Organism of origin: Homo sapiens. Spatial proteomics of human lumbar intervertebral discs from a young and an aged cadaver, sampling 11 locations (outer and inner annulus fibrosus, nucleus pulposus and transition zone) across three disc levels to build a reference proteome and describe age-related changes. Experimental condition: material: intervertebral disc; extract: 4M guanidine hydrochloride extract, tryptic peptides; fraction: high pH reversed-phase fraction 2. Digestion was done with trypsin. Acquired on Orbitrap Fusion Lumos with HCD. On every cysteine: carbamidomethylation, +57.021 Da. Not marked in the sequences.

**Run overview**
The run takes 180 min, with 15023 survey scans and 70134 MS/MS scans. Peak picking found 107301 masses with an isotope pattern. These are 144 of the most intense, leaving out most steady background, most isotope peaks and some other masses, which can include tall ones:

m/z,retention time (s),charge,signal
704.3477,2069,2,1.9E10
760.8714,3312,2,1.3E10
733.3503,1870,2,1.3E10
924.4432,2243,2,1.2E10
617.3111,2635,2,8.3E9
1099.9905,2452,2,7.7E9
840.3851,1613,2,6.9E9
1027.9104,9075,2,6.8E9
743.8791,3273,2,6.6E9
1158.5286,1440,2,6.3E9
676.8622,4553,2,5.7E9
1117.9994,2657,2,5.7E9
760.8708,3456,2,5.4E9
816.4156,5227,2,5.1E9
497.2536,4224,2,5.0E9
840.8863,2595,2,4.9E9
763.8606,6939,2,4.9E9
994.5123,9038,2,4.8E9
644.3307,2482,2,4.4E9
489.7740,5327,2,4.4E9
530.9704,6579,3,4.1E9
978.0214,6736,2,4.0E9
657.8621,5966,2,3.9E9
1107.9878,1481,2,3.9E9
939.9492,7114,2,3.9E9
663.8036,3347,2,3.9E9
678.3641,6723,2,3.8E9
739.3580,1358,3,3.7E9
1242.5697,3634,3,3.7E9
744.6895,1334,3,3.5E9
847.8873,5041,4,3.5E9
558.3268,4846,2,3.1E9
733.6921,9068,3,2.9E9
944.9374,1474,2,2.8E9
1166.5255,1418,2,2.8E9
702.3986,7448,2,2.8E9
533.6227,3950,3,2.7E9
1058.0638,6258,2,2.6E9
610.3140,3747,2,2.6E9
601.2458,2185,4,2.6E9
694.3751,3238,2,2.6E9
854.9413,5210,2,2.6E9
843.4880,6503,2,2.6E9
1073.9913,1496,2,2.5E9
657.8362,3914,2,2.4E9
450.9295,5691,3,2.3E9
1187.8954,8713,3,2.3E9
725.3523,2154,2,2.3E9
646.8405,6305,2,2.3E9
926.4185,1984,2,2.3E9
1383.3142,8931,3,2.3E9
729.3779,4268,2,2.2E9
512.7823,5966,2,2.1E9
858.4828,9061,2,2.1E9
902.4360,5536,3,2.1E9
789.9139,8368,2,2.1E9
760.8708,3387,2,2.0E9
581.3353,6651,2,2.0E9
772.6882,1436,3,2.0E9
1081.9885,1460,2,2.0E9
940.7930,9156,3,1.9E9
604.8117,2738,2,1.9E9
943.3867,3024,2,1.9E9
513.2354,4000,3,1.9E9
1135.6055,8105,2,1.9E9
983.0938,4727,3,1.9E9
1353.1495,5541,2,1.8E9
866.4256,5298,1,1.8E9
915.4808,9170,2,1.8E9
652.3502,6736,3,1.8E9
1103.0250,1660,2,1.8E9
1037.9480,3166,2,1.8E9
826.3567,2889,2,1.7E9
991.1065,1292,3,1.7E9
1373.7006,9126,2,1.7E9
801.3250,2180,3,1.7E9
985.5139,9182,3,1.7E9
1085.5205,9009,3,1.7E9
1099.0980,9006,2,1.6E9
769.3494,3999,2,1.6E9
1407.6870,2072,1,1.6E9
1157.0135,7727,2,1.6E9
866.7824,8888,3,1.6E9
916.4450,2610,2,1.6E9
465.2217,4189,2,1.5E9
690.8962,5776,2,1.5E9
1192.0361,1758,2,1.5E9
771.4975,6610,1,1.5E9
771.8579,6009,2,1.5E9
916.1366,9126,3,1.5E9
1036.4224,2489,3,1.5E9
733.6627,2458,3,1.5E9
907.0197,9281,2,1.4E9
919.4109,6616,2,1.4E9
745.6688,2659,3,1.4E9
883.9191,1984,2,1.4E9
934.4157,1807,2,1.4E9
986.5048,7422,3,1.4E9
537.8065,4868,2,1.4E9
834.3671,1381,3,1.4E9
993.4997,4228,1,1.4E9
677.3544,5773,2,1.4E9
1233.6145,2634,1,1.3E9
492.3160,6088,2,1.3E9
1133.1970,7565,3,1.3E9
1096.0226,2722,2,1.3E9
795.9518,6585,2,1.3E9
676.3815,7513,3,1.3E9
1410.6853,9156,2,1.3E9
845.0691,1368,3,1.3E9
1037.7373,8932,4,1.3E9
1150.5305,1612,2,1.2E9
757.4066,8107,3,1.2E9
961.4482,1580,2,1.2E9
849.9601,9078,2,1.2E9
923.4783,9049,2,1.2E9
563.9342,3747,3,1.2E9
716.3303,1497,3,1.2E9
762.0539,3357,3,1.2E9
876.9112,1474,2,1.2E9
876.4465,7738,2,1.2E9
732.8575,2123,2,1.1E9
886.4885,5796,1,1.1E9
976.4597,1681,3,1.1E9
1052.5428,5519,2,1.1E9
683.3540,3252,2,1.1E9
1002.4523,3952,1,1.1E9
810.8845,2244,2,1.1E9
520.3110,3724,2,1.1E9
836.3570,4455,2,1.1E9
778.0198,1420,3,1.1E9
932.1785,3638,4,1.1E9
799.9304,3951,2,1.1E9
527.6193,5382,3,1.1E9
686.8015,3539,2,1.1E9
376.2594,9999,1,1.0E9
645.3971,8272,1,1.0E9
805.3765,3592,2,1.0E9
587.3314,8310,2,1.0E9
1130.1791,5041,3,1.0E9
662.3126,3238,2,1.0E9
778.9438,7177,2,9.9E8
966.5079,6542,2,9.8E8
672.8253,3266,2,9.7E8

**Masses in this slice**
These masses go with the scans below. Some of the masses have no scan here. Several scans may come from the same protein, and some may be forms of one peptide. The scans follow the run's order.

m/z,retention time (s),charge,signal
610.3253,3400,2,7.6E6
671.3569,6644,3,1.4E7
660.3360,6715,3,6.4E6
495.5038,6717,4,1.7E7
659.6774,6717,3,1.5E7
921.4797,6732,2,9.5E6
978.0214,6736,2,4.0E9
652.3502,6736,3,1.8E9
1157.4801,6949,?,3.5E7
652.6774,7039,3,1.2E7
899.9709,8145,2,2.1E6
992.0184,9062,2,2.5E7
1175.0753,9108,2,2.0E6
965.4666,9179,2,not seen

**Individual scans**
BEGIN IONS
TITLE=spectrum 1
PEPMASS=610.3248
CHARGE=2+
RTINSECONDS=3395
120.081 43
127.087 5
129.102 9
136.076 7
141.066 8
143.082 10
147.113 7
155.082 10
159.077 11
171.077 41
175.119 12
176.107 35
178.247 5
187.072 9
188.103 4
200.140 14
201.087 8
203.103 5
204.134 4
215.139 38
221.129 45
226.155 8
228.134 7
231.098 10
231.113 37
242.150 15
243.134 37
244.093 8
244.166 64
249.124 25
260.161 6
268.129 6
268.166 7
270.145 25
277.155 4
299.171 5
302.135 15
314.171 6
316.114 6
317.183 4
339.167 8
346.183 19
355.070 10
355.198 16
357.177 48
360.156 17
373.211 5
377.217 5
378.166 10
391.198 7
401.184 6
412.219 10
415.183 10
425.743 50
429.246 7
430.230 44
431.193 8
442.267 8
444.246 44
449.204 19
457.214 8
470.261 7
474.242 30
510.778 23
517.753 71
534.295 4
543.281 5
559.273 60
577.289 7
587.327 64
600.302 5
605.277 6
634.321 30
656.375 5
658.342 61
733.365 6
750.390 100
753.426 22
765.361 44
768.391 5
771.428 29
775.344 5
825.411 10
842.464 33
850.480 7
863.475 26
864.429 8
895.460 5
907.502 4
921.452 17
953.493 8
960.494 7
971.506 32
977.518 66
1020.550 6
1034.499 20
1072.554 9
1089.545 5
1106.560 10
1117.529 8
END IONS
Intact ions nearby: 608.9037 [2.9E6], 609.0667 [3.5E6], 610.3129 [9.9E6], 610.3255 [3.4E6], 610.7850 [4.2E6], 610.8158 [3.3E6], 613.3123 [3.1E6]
Annotated peaks:
136.076  imm. Y
175.119  y1
215.139  a2
243.134  b2
299.171  int LQG
339.167  b3-H2O
346.183  y3
357.177  b3
391.198  int NLY
442.267  a4
457.214  y4-NH3
470.261  b4
474.242  y4
587.327  y5
733.365  y6-NH3
750.390  y6
863.475  y7
960.494  y8-NH3
977.518  y8
1106.560  y9
First choice: LENLYLQGNR (0.99)

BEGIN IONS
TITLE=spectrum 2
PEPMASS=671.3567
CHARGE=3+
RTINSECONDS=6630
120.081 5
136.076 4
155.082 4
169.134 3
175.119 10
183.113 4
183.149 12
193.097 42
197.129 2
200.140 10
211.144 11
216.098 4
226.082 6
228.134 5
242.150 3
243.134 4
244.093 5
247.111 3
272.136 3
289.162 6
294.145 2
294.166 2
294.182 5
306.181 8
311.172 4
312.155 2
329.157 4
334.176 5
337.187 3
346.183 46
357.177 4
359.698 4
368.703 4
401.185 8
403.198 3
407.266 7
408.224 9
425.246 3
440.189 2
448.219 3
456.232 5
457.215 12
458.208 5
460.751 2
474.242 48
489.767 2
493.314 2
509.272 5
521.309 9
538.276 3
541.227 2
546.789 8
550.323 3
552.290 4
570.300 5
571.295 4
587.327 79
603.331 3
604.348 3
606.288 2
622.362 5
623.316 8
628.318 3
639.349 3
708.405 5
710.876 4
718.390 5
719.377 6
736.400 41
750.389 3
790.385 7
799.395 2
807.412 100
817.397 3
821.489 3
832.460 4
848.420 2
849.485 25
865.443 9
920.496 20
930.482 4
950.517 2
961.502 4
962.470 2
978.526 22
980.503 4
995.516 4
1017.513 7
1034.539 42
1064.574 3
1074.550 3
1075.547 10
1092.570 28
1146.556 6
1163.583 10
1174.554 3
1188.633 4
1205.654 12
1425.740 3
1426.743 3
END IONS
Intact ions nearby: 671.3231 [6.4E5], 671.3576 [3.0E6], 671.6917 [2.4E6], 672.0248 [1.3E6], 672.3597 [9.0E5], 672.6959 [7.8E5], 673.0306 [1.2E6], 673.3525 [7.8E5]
Annotated peaks: no ion series assigned
First choice: no reliable match

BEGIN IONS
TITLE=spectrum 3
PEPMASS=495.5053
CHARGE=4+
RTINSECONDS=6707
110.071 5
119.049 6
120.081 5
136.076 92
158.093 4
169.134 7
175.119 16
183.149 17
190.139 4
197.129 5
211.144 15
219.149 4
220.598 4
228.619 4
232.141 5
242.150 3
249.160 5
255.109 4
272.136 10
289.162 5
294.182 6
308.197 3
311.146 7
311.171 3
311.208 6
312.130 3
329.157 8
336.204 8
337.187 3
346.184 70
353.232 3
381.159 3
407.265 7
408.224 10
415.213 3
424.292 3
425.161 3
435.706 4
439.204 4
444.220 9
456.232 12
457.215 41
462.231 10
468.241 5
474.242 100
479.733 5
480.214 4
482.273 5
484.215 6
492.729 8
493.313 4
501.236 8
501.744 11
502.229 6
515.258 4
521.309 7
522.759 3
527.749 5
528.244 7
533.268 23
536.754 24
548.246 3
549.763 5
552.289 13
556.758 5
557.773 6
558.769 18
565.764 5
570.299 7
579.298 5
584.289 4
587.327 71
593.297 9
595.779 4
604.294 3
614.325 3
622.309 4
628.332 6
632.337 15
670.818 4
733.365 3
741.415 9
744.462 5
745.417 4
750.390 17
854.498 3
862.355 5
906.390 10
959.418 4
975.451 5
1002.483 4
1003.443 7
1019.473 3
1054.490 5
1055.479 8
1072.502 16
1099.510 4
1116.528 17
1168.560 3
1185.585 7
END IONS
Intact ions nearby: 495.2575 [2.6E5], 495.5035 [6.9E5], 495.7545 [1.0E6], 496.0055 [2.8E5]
Against scan 1, this peptide measures about 759.36 Da heavier. Shared peaks include scan 1's y1, y3, y4, y5 and y6. Shifted by that mass: that scan's b2 to 1002.483 (b9 here), b3 to 1116.528 (b10 here).
Annotated peaks:
136.076  imm. Y
158.093  y1-NH3
169.134  int PV-CO
175.119  y1
183.149  a2
197.129  int PV
211.144  b2
242.150  int LQ
272.136  y2-NH3
289.162  y2
294.182  int PPV
308.197  b3
311.171  int PVN
329.157  y3-NH3
346.184  y3
407.265  b4
408.224  int PPVN
456.232  y4-H2O
457.215  y4-NH3
474.242  y4
493.313  a5
521.309  b5
556.758  y9-H2O^2
565.764  y9^2
570.299  y5-NH3
587.327  y5
622.309  y10^2
670.818  y11-NH3^2
733.365  y6-NH3
750.390  y6
1002.483  b9
1099.510  b10-NH3
1116.528  b10
First choice: IPPVNTNLENLYLQGNR with an aluminium ion in place of three protons (+23.958 Da); the site is not settled (0.90)

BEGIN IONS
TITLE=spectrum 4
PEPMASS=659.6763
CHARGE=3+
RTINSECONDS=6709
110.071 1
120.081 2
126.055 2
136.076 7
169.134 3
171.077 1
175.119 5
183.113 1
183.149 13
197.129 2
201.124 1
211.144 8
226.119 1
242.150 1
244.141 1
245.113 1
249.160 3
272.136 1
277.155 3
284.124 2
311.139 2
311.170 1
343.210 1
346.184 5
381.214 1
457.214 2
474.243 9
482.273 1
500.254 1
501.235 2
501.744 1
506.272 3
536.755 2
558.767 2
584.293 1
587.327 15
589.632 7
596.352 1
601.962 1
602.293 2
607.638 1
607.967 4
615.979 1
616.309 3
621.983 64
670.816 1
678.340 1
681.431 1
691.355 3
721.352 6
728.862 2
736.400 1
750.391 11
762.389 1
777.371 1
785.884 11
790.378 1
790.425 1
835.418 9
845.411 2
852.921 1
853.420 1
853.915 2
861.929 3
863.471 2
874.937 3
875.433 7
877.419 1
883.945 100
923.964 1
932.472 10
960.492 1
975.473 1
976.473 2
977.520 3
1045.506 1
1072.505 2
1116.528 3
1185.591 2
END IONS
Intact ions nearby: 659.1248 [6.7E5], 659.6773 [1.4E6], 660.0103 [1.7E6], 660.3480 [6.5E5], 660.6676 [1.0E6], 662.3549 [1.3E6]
Relative to scan 3, the neutral mass is about 1.99 Da lighter. Recurring here: that scan's b2, y1, y3, y4, y5 and y6.
Annotated peaks:
136.076  imm. Y
169.134  int PV-CO
175.119  y1
183.149  a2
197.129  int PV
211.144  b2
242.150  int LQ
249.160  int LY-CO
272.136  y2-NH3
277.155  int LY
311.170  int PVN
346.184  y3
457.214  y4-NH3
474.243  y4
587.327  y5
589.632  y15^3
621.983  y16^3
678.340  y11^2
728.862  y12^2
736.400  b7
750.391  y6
777.371  y13-NH3^2
785.884  y13^2
835.418  y14^2
863.471  y7
874.937  y15-H2O^2
875.433  y15-NH3^2
883.945  y15^2
923.964  y16-NH3^2
932.472  y16^2
960.492  y8-NH3
977.520  y8
First choice: IPPVNTNLENLYLQGNR and a sodium ion in place of a proton (+21.982 Da), position not fixed by the fragments (0.90)

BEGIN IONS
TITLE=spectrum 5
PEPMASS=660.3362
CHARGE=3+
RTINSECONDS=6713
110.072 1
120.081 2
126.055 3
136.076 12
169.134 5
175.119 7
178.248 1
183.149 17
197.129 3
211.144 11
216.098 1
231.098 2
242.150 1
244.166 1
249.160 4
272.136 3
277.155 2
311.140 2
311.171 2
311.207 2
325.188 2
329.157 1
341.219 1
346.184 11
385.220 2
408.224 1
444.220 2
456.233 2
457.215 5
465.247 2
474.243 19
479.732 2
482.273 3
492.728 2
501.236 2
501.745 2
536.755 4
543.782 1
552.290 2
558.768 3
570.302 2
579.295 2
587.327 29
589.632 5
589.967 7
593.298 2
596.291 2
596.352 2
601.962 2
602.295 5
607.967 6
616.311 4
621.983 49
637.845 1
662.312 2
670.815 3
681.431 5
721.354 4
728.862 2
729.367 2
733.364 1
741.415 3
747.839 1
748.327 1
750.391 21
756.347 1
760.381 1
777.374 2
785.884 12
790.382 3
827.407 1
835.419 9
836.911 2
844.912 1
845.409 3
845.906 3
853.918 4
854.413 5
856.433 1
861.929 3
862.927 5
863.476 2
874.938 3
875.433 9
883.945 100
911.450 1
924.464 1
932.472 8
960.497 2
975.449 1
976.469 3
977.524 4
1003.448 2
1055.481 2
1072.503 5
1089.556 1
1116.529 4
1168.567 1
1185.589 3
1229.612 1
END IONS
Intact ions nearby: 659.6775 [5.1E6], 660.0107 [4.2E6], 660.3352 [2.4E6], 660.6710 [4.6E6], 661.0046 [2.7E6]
The same neutral mass as scan 3, in a different charge state and at about the same time. Recurring here: scan 3's b2, b10, y1, y3, y4, y5 and y6.
Annotated peaks:
136.076  imm. Y
175.119  y1
183.149  a2
211.144  b2
272.136  y2-NH3
311.171  int PVN
329.157  y3-NH3
346.184  y3
408.224  int PPVN
456.233  y4-H2O
457.215  y4-NH3
474.243  y4
570.302  y5-NH3
587.327  y5
670.815  y11-NH3^2
733.364  y6-NH3
750.391  y6
827.407  y14-H2O^2
863.476  y7
960.497  y8-NH3
977.524  y8
1116.529  b10
1229.612  b11
First choice: IPPVNTNLENLYLQGNR plus an aluminium ion in place of three protons (+23.958 Da), site not determined (0.90)

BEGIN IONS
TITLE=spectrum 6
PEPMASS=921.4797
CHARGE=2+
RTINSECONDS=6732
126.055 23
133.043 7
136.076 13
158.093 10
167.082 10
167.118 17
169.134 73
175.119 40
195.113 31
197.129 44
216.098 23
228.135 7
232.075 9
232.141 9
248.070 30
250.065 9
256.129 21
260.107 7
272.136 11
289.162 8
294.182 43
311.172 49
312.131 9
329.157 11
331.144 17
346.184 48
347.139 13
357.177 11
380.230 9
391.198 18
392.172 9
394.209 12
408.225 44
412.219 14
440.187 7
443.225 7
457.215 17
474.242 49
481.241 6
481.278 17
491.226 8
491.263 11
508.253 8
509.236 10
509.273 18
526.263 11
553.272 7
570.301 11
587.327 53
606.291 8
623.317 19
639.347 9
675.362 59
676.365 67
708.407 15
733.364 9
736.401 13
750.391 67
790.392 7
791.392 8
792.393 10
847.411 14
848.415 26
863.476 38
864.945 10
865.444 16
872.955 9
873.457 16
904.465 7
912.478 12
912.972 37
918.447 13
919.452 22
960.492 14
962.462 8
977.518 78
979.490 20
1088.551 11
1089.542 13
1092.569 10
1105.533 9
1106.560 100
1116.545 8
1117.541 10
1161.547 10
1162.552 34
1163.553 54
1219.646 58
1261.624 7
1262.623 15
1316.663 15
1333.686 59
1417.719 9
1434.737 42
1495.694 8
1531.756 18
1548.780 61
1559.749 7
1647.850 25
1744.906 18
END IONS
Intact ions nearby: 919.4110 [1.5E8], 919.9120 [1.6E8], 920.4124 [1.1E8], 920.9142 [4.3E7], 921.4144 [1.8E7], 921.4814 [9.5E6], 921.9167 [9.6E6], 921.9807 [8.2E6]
Compared with scan 1, this peptide measures about 622.31 Da heavier. Recurring here: scan 1's y1, y3, y4, y5, y6, y7, y8 and y9. Moved by the same mass: scan 1's b2 to 865.444 (b8 here), b3 to 979.490 (b9 here), b4 to 1092.569 (b10 here).
Annotated peaks:
136.076  imm. Y
158.093  y1-NH3
167.118  a2
169.134  int PV-CO
175.119  y1
195.113  b2
197.129  int PV
216.098  int NT
228.135  int NL
272.136  y2-NH3
289.162  y2
294.182  b3
311.172  int PVN
329.157  y3-NH3
346.184  y3
357.177  int NLE
380.230  a4
391.198  b4-NH3
408.225  b4
412.219  int PVNT
443.225  int NTNL
457.215  y4-NH3
474.242  y4
481.278  a5
491.263  b5-H2O
509.273  b5
526.263  int PVNTN
570.301  y5-NH3
587.327  y5
606.291  b6-NH3
623.317  b6
639.347  int PVNTNL
708.407  a7
733.364  y6-NH3
736.401  b7
750.391  y6
848.415  b8-NH3
863.476  y7
865.444  b8
872.955  y15^2
873.457  y15^2 M+1
912.478  precursor-H2O^2
912.972  precursor-NH3^2
960.492  y8-NH3
962.462  b9-NH3
977.518  y8
979.490  b9
1088.551  y9-H2O
1089.542  y9-NH3
1092.569  b10
1106.560  y9
1219.646  y10
1316.663  y11-NH3
1333.686  y11
1417.719  y12-NH3
1434.737  y12
1531.756  y13-NH3
1548.780  y13
1647.850  y14
1744.906  y15
First choice: PPVNTNLENLYLQGNR (0.99)

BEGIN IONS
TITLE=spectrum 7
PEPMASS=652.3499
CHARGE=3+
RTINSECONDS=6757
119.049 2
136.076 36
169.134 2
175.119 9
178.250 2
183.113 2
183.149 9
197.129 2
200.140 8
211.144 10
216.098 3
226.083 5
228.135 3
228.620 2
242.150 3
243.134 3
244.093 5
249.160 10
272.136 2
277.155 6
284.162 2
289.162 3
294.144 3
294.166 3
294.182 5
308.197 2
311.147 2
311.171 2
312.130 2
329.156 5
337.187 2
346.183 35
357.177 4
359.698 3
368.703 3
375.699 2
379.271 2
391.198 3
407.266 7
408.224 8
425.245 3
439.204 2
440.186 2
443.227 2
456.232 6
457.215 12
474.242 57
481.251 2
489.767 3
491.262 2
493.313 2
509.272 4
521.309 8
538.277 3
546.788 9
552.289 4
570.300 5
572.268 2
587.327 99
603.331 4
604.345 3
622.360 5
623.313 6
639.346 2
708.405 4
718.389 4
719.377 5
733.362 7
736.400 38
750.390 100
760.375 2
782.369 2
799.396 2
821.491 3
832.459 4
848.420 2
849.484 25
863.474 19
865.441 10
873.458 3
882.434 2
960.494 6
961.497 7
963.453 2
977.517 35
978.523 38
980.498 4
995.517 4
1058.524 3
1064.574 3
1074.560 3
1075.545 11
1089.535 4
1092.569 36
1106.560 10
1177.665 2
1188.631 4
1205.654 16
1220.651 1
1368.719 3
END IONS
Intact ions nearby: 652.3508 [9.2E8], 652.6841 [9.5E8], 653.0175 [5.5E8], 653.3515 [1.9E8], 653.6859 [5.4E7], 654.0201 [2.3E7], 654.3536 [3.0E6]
Compared with scan 4, this peptide measures about 21.98 Da lighter. Recurring here: that scan's b7, y1, y3, y4, y5, y6, y7 and y8.
Annotated peaks:
136.076  imm. Y
169.134  int PV-CO
175.119  y1
183.149  a2
197.129  int PV
200.140  int NL-CO
211.144  b2
216.098  int NT
226.083  int EN-H2O
228.135  int NL
242.150  int LQ
243.134  int LE
244.093  int EN
249.160  int LY-CO
272.136  y2-NH3
277.155  int LY
289.162  y2
294.166  y5^2
294.182  int PPV
308.197  b3
311.171  int PVN
329.156  y3-NH3
346.183  y3
357.177  int NLE
375.699  y6^2
379.271  a4
391.198  int NLY
407.266  b4
408.224  int PPVN
443.227  int NTNL
456.232  y4-H2O
457.215  y4-NH3
474.242  y4
493.313  a5
509.272  int PPVNT
521.309  b5
570.300  y5-NH3
587.327  y5
604.345  b6-H2O
622.360  b6
623.313  int PPVNTN
639.346  int PVNTNL
708.405  a7
718.389  b7-H2O
719.377  b7-NH3
733.362  y6-NH3
736.400  b7
750.390  y6
821.491  a8
832.459  b8-NH3
849.484  b8
863.474  y7
960.494  y8-NH3
961.497  b9-NH3
977.517  y8
978.523  b9
1064.574  a10
1074.560  b10-H2O
1075.545  b10-NH3
1089.535  y9-NH3
1092.569  b10
1106.560  y9
1177.665  a11
1188.631  b11-NH3
1205.654  b11
1368.719  b12
First choice: IPPVNTNLENLYLQGNR (0.85); PIPVNTNLENLYLQGNR (0.15)
The peaks leave doubt about the order of one residue pair.

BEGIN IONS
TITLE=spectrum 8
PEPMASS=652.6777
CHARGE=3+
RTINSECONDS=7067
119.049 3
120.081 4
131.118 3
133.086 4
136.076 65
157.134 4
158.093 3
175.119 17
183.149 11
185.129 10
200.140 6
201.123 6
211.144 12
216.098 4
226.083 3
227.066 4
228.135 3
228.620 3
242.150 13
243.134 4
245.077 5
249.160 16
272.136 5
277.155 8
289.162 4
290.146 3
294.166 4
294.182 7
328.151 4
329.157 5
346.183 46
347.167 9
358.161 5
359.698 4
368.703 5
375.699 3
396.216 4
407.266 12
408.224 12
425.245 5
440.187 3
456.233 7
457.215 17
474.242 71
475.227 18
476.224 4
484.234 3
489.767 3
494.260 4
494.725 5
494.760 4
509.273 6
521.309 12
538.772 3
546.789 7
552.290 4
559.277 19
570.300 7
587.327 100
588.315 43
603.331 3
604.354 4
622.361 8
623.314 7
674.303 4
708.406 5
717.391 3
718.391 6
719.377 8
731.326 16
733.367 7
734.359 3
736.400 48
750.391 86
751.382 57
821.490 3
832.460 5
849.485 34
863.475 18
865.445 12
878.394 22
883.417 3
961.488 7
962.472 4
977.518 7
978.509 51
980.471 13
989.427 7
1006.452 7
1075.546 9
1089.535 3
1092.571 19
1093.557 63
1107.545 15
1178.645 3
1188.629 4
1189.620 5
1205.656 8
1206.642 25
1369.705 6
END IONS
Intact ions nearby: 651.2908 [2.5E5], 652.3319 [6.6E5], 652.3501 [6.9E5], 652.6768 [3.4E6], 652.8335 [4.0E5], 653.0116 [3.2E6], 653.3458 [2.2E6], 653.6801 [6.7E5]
Compared with scan 7, the neutral mass is about 0.98 Da heavier. Shared peaks include that scan's y2, y3, y4, y5, y5^2, y6, y6^2 and y7. Shifted by that mass: that scan's b10 to 1093.557, b11 to 1206.642, b12 to 1369.705, y9 to 1107.545.
Annotated peaks:
136.076  imm. Y
158.093  y1-NH3
175.119  y1
183.149  a2
200.140  int NL-CO
211.144  b2
216.098  int NT
227.066  int EN(deam)-H2O
228.135  int NL
242.150  int LQ
243.134  int LE
245.077  int EN(deam)
249.160  int LY-CO
272.136  y2-NH3
277.155  int LY
289.162  y2
294.166  y5^2
294.182  int PPV
329.157  y3-NH3
346.183  y3
358.161  int LEN(deam)
375.699  y6^2
407.266  b4
408.224  int PPVN
456.233  y4-H2O
457.215  y4-NH3
474.242  y4
509.273  int PPVNT
521.309  b5
570.300  y5-NH3
587.327  y5
622.361  b6
623.314  int PPVNTN
708.406  a7
718.391  b7-H2O
719.377  b7-NH3
733.367  y6-NH3
736.400  b7
750.391  y6
821.490  a8
832.460  b8-NH3
849.485  b8
863.475  y7
978.509  precursor^2
1075.546  b10-H2O
1089.535  y9-H2O
1093.557  b10
1107.545  y9
1178.645  a11
1188.629  b11-H2O
1189.620  b11-NH3
1206.642  b11
1369.705  b12
First choice: IPPVNTNLEN(deam)LYLQGNR (0.95)

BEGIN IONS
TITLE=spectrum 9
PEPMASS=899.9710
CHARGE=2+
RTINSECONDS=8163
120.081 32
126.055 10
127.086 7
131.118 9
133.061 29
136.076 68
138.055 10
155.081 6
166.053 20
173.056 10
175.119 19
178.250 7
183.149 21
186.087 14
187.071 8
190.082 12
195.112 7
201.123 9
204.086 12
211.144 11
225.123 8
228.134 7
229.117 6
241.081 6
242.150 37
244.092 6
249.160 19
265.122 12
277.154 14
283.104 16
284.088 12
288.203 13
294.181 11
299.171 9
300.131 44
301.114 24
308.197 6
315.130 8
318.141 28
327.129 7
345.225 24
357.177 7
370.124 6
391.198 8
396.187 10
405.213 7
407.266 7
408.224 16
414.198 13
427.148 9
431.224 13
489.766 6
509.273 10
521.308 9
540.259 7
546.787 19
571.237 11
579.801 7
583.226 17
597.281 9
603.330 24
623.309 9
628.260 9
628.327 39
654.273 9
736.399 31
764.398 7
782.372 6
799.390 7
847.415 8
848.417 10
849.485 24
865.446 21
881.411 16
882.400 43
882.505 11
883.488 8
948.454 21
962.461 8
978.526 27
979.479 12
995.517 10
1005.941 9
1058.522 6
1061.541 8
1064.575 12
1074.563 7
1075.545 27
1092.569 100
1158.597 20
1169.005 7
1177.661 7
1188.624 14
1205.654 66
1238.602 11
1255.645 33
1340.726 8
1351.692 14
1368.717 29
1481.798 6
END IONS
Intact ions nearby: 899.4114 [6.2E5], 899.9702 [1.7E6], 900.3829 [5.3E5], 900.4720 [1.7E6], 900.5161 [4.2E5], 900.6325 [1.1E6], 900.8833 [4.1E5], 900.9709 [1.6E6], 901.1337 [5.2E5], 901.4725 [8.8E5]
Relative to scan 7, the neutral mass is about 156.10 Da lighter. Shared peaks include scan 7's b4, b5, b7, b8, b9, b10, b11 and b12. Shifted by that mass: scan 7's y2 to 133.061 (y1 here), y3 to 190.082 (y2 here), y4 to 318.141 (y3 here), y5 to 431.224 (y4 here).
Annotated peaks:
133.061  y1
136.076  imm. Y
173.056  y2-NH3
183.149  a2
190.082  y2
211.144  b2
294.181  int PPV
299.171  int LQG
300.131  y3-H2O
301.114  y3-NH3
308.197  b3
318.141  y3
357.177  int NLE
391.198  int NLY
405.213  int YLQ
407.266  b4
408.224  int PPVN
414.198  y4-NH3
431.224  y4
509.273  int PPVNT
521.308  b5
736.399  b7
849.485  b8
978.526  b9
1064.575  a10
1074.563  b10-H2O
1075.545  b10-NH3
1092.569  b10
1177.661  a11
1188.624  b11-NH3
1205.654  b11
1340.726  a12
1351.692  b12-NH3
1368.717  b12
1481.798  b13
First choice: IPPVNTNLENLYLQGN (0.98)

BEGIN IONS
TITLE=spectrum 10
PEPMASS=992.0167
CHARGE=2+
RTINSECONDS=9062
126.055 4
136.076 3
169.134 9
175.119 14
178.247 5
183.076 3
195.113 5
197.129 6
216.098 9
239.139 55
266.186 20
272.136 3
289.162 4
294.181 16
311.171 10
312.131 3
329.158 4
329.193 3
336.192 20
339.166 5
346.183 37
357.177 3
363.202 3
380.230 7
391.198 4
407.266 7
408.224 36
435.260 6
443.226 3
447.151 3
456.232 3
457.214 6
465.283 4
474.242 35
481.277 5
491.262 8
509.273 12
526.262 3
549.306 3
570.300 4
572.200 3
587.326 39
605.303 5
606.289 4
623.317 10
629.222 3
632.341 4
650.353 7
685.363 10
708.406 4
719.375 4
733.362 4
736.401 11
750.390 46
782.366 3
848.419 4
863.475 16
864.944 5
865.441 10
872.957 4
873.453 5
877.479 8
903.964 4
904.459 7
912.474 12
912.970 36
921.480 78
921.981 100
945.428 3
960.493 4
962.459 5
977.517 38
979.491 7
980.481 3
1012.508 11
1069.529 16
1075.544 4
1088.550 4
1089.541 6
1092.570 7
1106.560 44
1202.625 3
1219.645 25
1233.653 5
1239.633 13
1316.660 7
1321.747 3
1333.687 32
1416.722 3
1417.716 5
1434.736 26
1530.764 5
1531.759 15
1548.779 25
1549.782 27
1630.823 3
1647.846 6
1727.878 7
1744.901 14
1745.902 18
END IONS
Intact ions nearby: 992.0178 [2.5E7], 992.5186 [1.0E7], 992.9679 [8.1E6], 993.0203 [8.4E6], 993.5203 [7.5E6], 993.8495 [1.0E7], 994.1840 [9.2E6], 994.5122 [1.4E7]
Relative to scan 7, the neutral mass is about 27.99 Da heavier. Recurring here: scan 7's y2, y3, y4, y5, y6, y7, y8 and y9. Moved by the same mass: that scan's b2 to 239.139, b3 to 336.192, b4 to 435.260, b5 to 549.306, b6 to 650.353.
Annotated peaks:
136.076  imm. Y
169.134  int PV-CO
175.119  y1
195.113  int PP
197.129  int PV
216.098  int NT
239.139  b2
272.136  y2-NH3
289.162  y2
294.181  int PPV
311.171  int PVN
329.158  y3-NH3
336.192  b3
339.166  int NLE-H2O
346.183  y3
357.177  int NLE
391.198  int NLY
407.266  a4
408.224  int PPVN
435.260  b4
443.226  int NTNL
456.232  y4-H2O
457.214  y4-NH3
474.242  y4
509.273  int PPVNT
526.262  int PVNTN
549.306  b5
570.300  y5-NH3
587.326  y5
623.317  int PPVNTN
632.341  b6-H2O
650.353  b6
733.362  y6-NH3
750.390  y6
863.475  y7
872.957  y15^2
873.453  y15^2 M+1
877.479  b8
912.474  y16-H2O^2
912.970  y16-NH3^2
921.480  y16^2
921.981  y16^2 M+1
960.493  y8-NH3
977.517  y8
1088.550  y9-H2O
1089.541  y9-NH3
1106.560  y9
1202.625  y10-NH3
1219.645  y10
1233.653  b11
1316.660  y11-NH3
1333.687  y11
1416.722  y12-H2O
1417.716  y12-NH3
1434.736  y12
1530.764  y13-H2O
1531.759  y13-NH3
1548.779  y13
1549.782  y13 M+1
1630.823  y14-NH3
1647.846  y14
1727.878  y15-NH3
1744.901  y15
1745.902  y15 M+1
First choice: (fo)-IPPVNTNLENLYLQGNR (0.80)

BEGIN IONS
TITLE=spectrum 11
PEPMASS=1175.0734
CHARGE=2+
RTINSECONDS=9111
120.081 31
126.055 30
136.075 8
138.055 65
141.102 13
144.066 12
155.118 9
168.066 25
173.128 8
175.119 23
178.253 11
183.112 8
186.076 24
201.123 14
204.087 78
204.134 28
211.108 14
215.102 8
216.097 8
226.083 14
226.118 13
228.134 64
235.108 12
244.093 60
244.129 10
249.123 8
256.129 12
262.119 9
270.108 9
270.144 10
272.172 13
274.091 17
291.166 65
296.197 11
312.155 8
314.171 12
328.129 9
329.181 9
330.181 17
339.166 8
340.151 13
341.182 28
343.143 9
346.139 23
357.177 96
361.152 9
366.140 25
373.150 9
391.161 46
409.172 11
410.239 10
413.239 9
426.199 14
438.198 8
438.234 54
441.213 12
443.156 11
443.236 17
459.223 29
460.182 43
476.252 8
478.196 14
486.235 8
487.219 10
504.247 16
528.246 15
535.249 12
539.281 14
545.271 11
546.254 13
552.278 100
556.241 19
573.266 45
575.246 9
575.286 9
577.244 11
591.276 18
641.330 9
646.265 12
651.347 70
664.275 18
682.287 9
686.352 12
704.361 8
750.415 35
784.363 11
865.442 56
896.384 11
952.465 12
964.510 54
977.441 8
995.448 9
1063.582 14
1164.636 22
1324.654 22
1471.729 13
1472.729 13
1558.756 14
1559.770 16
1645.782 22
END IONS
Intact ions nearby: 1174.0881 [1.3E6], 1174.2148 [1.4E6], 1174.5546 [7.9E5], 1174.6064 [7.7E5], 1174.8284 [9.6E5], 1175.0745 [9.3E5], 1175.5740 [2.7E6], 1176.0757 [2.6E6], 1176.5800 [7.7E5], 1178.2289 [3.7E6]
Annotated peaks: no ion series assigned
First choice: unassigned

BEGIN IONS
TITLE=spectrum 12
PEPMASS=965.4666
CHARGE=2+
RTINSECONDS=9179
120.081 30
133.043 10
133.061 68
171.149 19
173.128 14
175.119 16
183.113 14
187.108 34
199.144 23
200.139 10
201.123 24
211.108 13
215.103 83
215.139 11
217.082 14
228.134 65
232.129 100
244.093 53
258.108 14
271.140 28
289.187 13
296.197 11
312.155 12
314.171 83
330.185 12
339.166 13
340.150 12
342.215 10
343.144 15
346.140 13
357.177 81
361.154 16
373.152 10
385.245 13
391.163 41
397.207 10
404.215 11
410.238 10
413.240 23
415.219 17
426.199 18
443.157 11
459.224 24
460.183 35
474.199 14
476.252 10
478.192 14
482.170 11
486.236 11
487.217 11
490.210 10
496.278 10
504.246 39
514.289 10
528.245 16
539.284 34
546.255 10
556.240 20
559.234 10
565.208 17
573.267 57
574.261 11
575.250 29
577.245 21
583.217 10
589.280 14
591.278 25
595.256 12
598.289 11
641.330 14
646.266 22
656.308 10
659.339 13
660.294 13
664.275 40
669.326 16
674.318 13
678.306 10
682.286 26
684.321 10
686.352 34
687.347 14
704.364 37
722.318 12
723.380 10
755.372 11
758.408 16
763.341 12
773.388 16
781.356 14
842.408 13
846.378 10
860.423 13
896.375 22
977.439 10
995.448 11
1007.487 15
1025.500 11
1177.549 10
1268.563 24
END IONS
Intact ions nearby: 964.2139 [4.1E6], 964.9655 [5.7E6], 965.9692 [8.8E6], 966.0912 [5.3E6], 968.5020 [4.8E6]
Annotated peaks:
120.081  imm. F
133.043  imm. C(cam)
133.061  y1
171.149  int VV-CO
173.128  int SI-CO
183.113  int SI-H2O
199.144  int VV
200.139  a2
201.123  int SI
211.108  b2-NH3
215.103  y2-NH3
228.134  b2
232.129  y2
244.093  int NE
314.171  y3-NH3
339.166  b3-H2O
340.150  b3-NH3
343.144  int CTV-H2O
357.177  b3
361.154  int CTV
373.152  int NEF-H2O
391.163  int NEF
413.240  int VVDV
415.219  int TVVD
476.252  a4
478.192  int NEFS
482.170  int SSFC
486.236  b4-H2O
487.217  b4-NH3
504.246  b4
573.267  b5-H2O
591.278  b5
686.352  b6-H2O
704.364  b6
773.388  b7-H2O
860.423  b8-H2O
1007.487  b9-H2O
1025.500  b9
1268.563  b11-H2O
First choice: INEFSISSFCTVVDVVN (0.99)

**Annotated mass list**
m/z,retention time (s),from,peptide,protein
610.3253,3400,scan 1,LENLYLQGNR,FMOD
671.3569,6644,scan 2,unknown,-
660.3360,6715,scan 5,IPPVNTNLENLYLQGNR + an aluminium ion in place of three protons (+23.958 Da) (site open),FMOD
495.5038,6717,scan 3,"IPPVNTNLENLYLQGNR, carrying an aluminium ion in place of three protons (+23.958 Da) at an undetermined site",FMOD
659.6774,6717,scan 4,"IPPVNTNLENLYLQGNR plus a sodium ion in place of a proton (+21.982 Da), site not determined",FMOD
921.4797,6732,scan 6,PPVNTNLENLYLQGNR,FMOD
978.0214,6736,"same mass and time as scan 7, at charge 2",IPPVNTNLENLYLQGNR,FMOD
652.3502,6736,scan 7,IPPVNTNLENLYLQGNR,FMOD
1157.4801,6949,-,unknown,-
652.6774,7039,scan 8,IPPVNTNLEN(deam)LYLQGNR,FMOD
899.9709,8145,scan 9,IPPVNTNLENLYLQGN,FMOD
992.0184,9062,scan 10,(fo)-IPPVNTNLENLYLQGNR (uncertain),"FMOD, if the peptide is right"
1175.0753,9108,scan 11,unknown,-
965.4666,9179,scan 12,INEFSISSFCTVVDVVN,FMOD

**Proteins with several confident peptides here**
- Scans 1, 3, 4, 5, 6, 7, 8, 9 and 12: 5 peptides of Fibromodulin (FMOD, Q06828). These scans cover residues 308-341 of its 376 residues. Scan 10 may belong here too.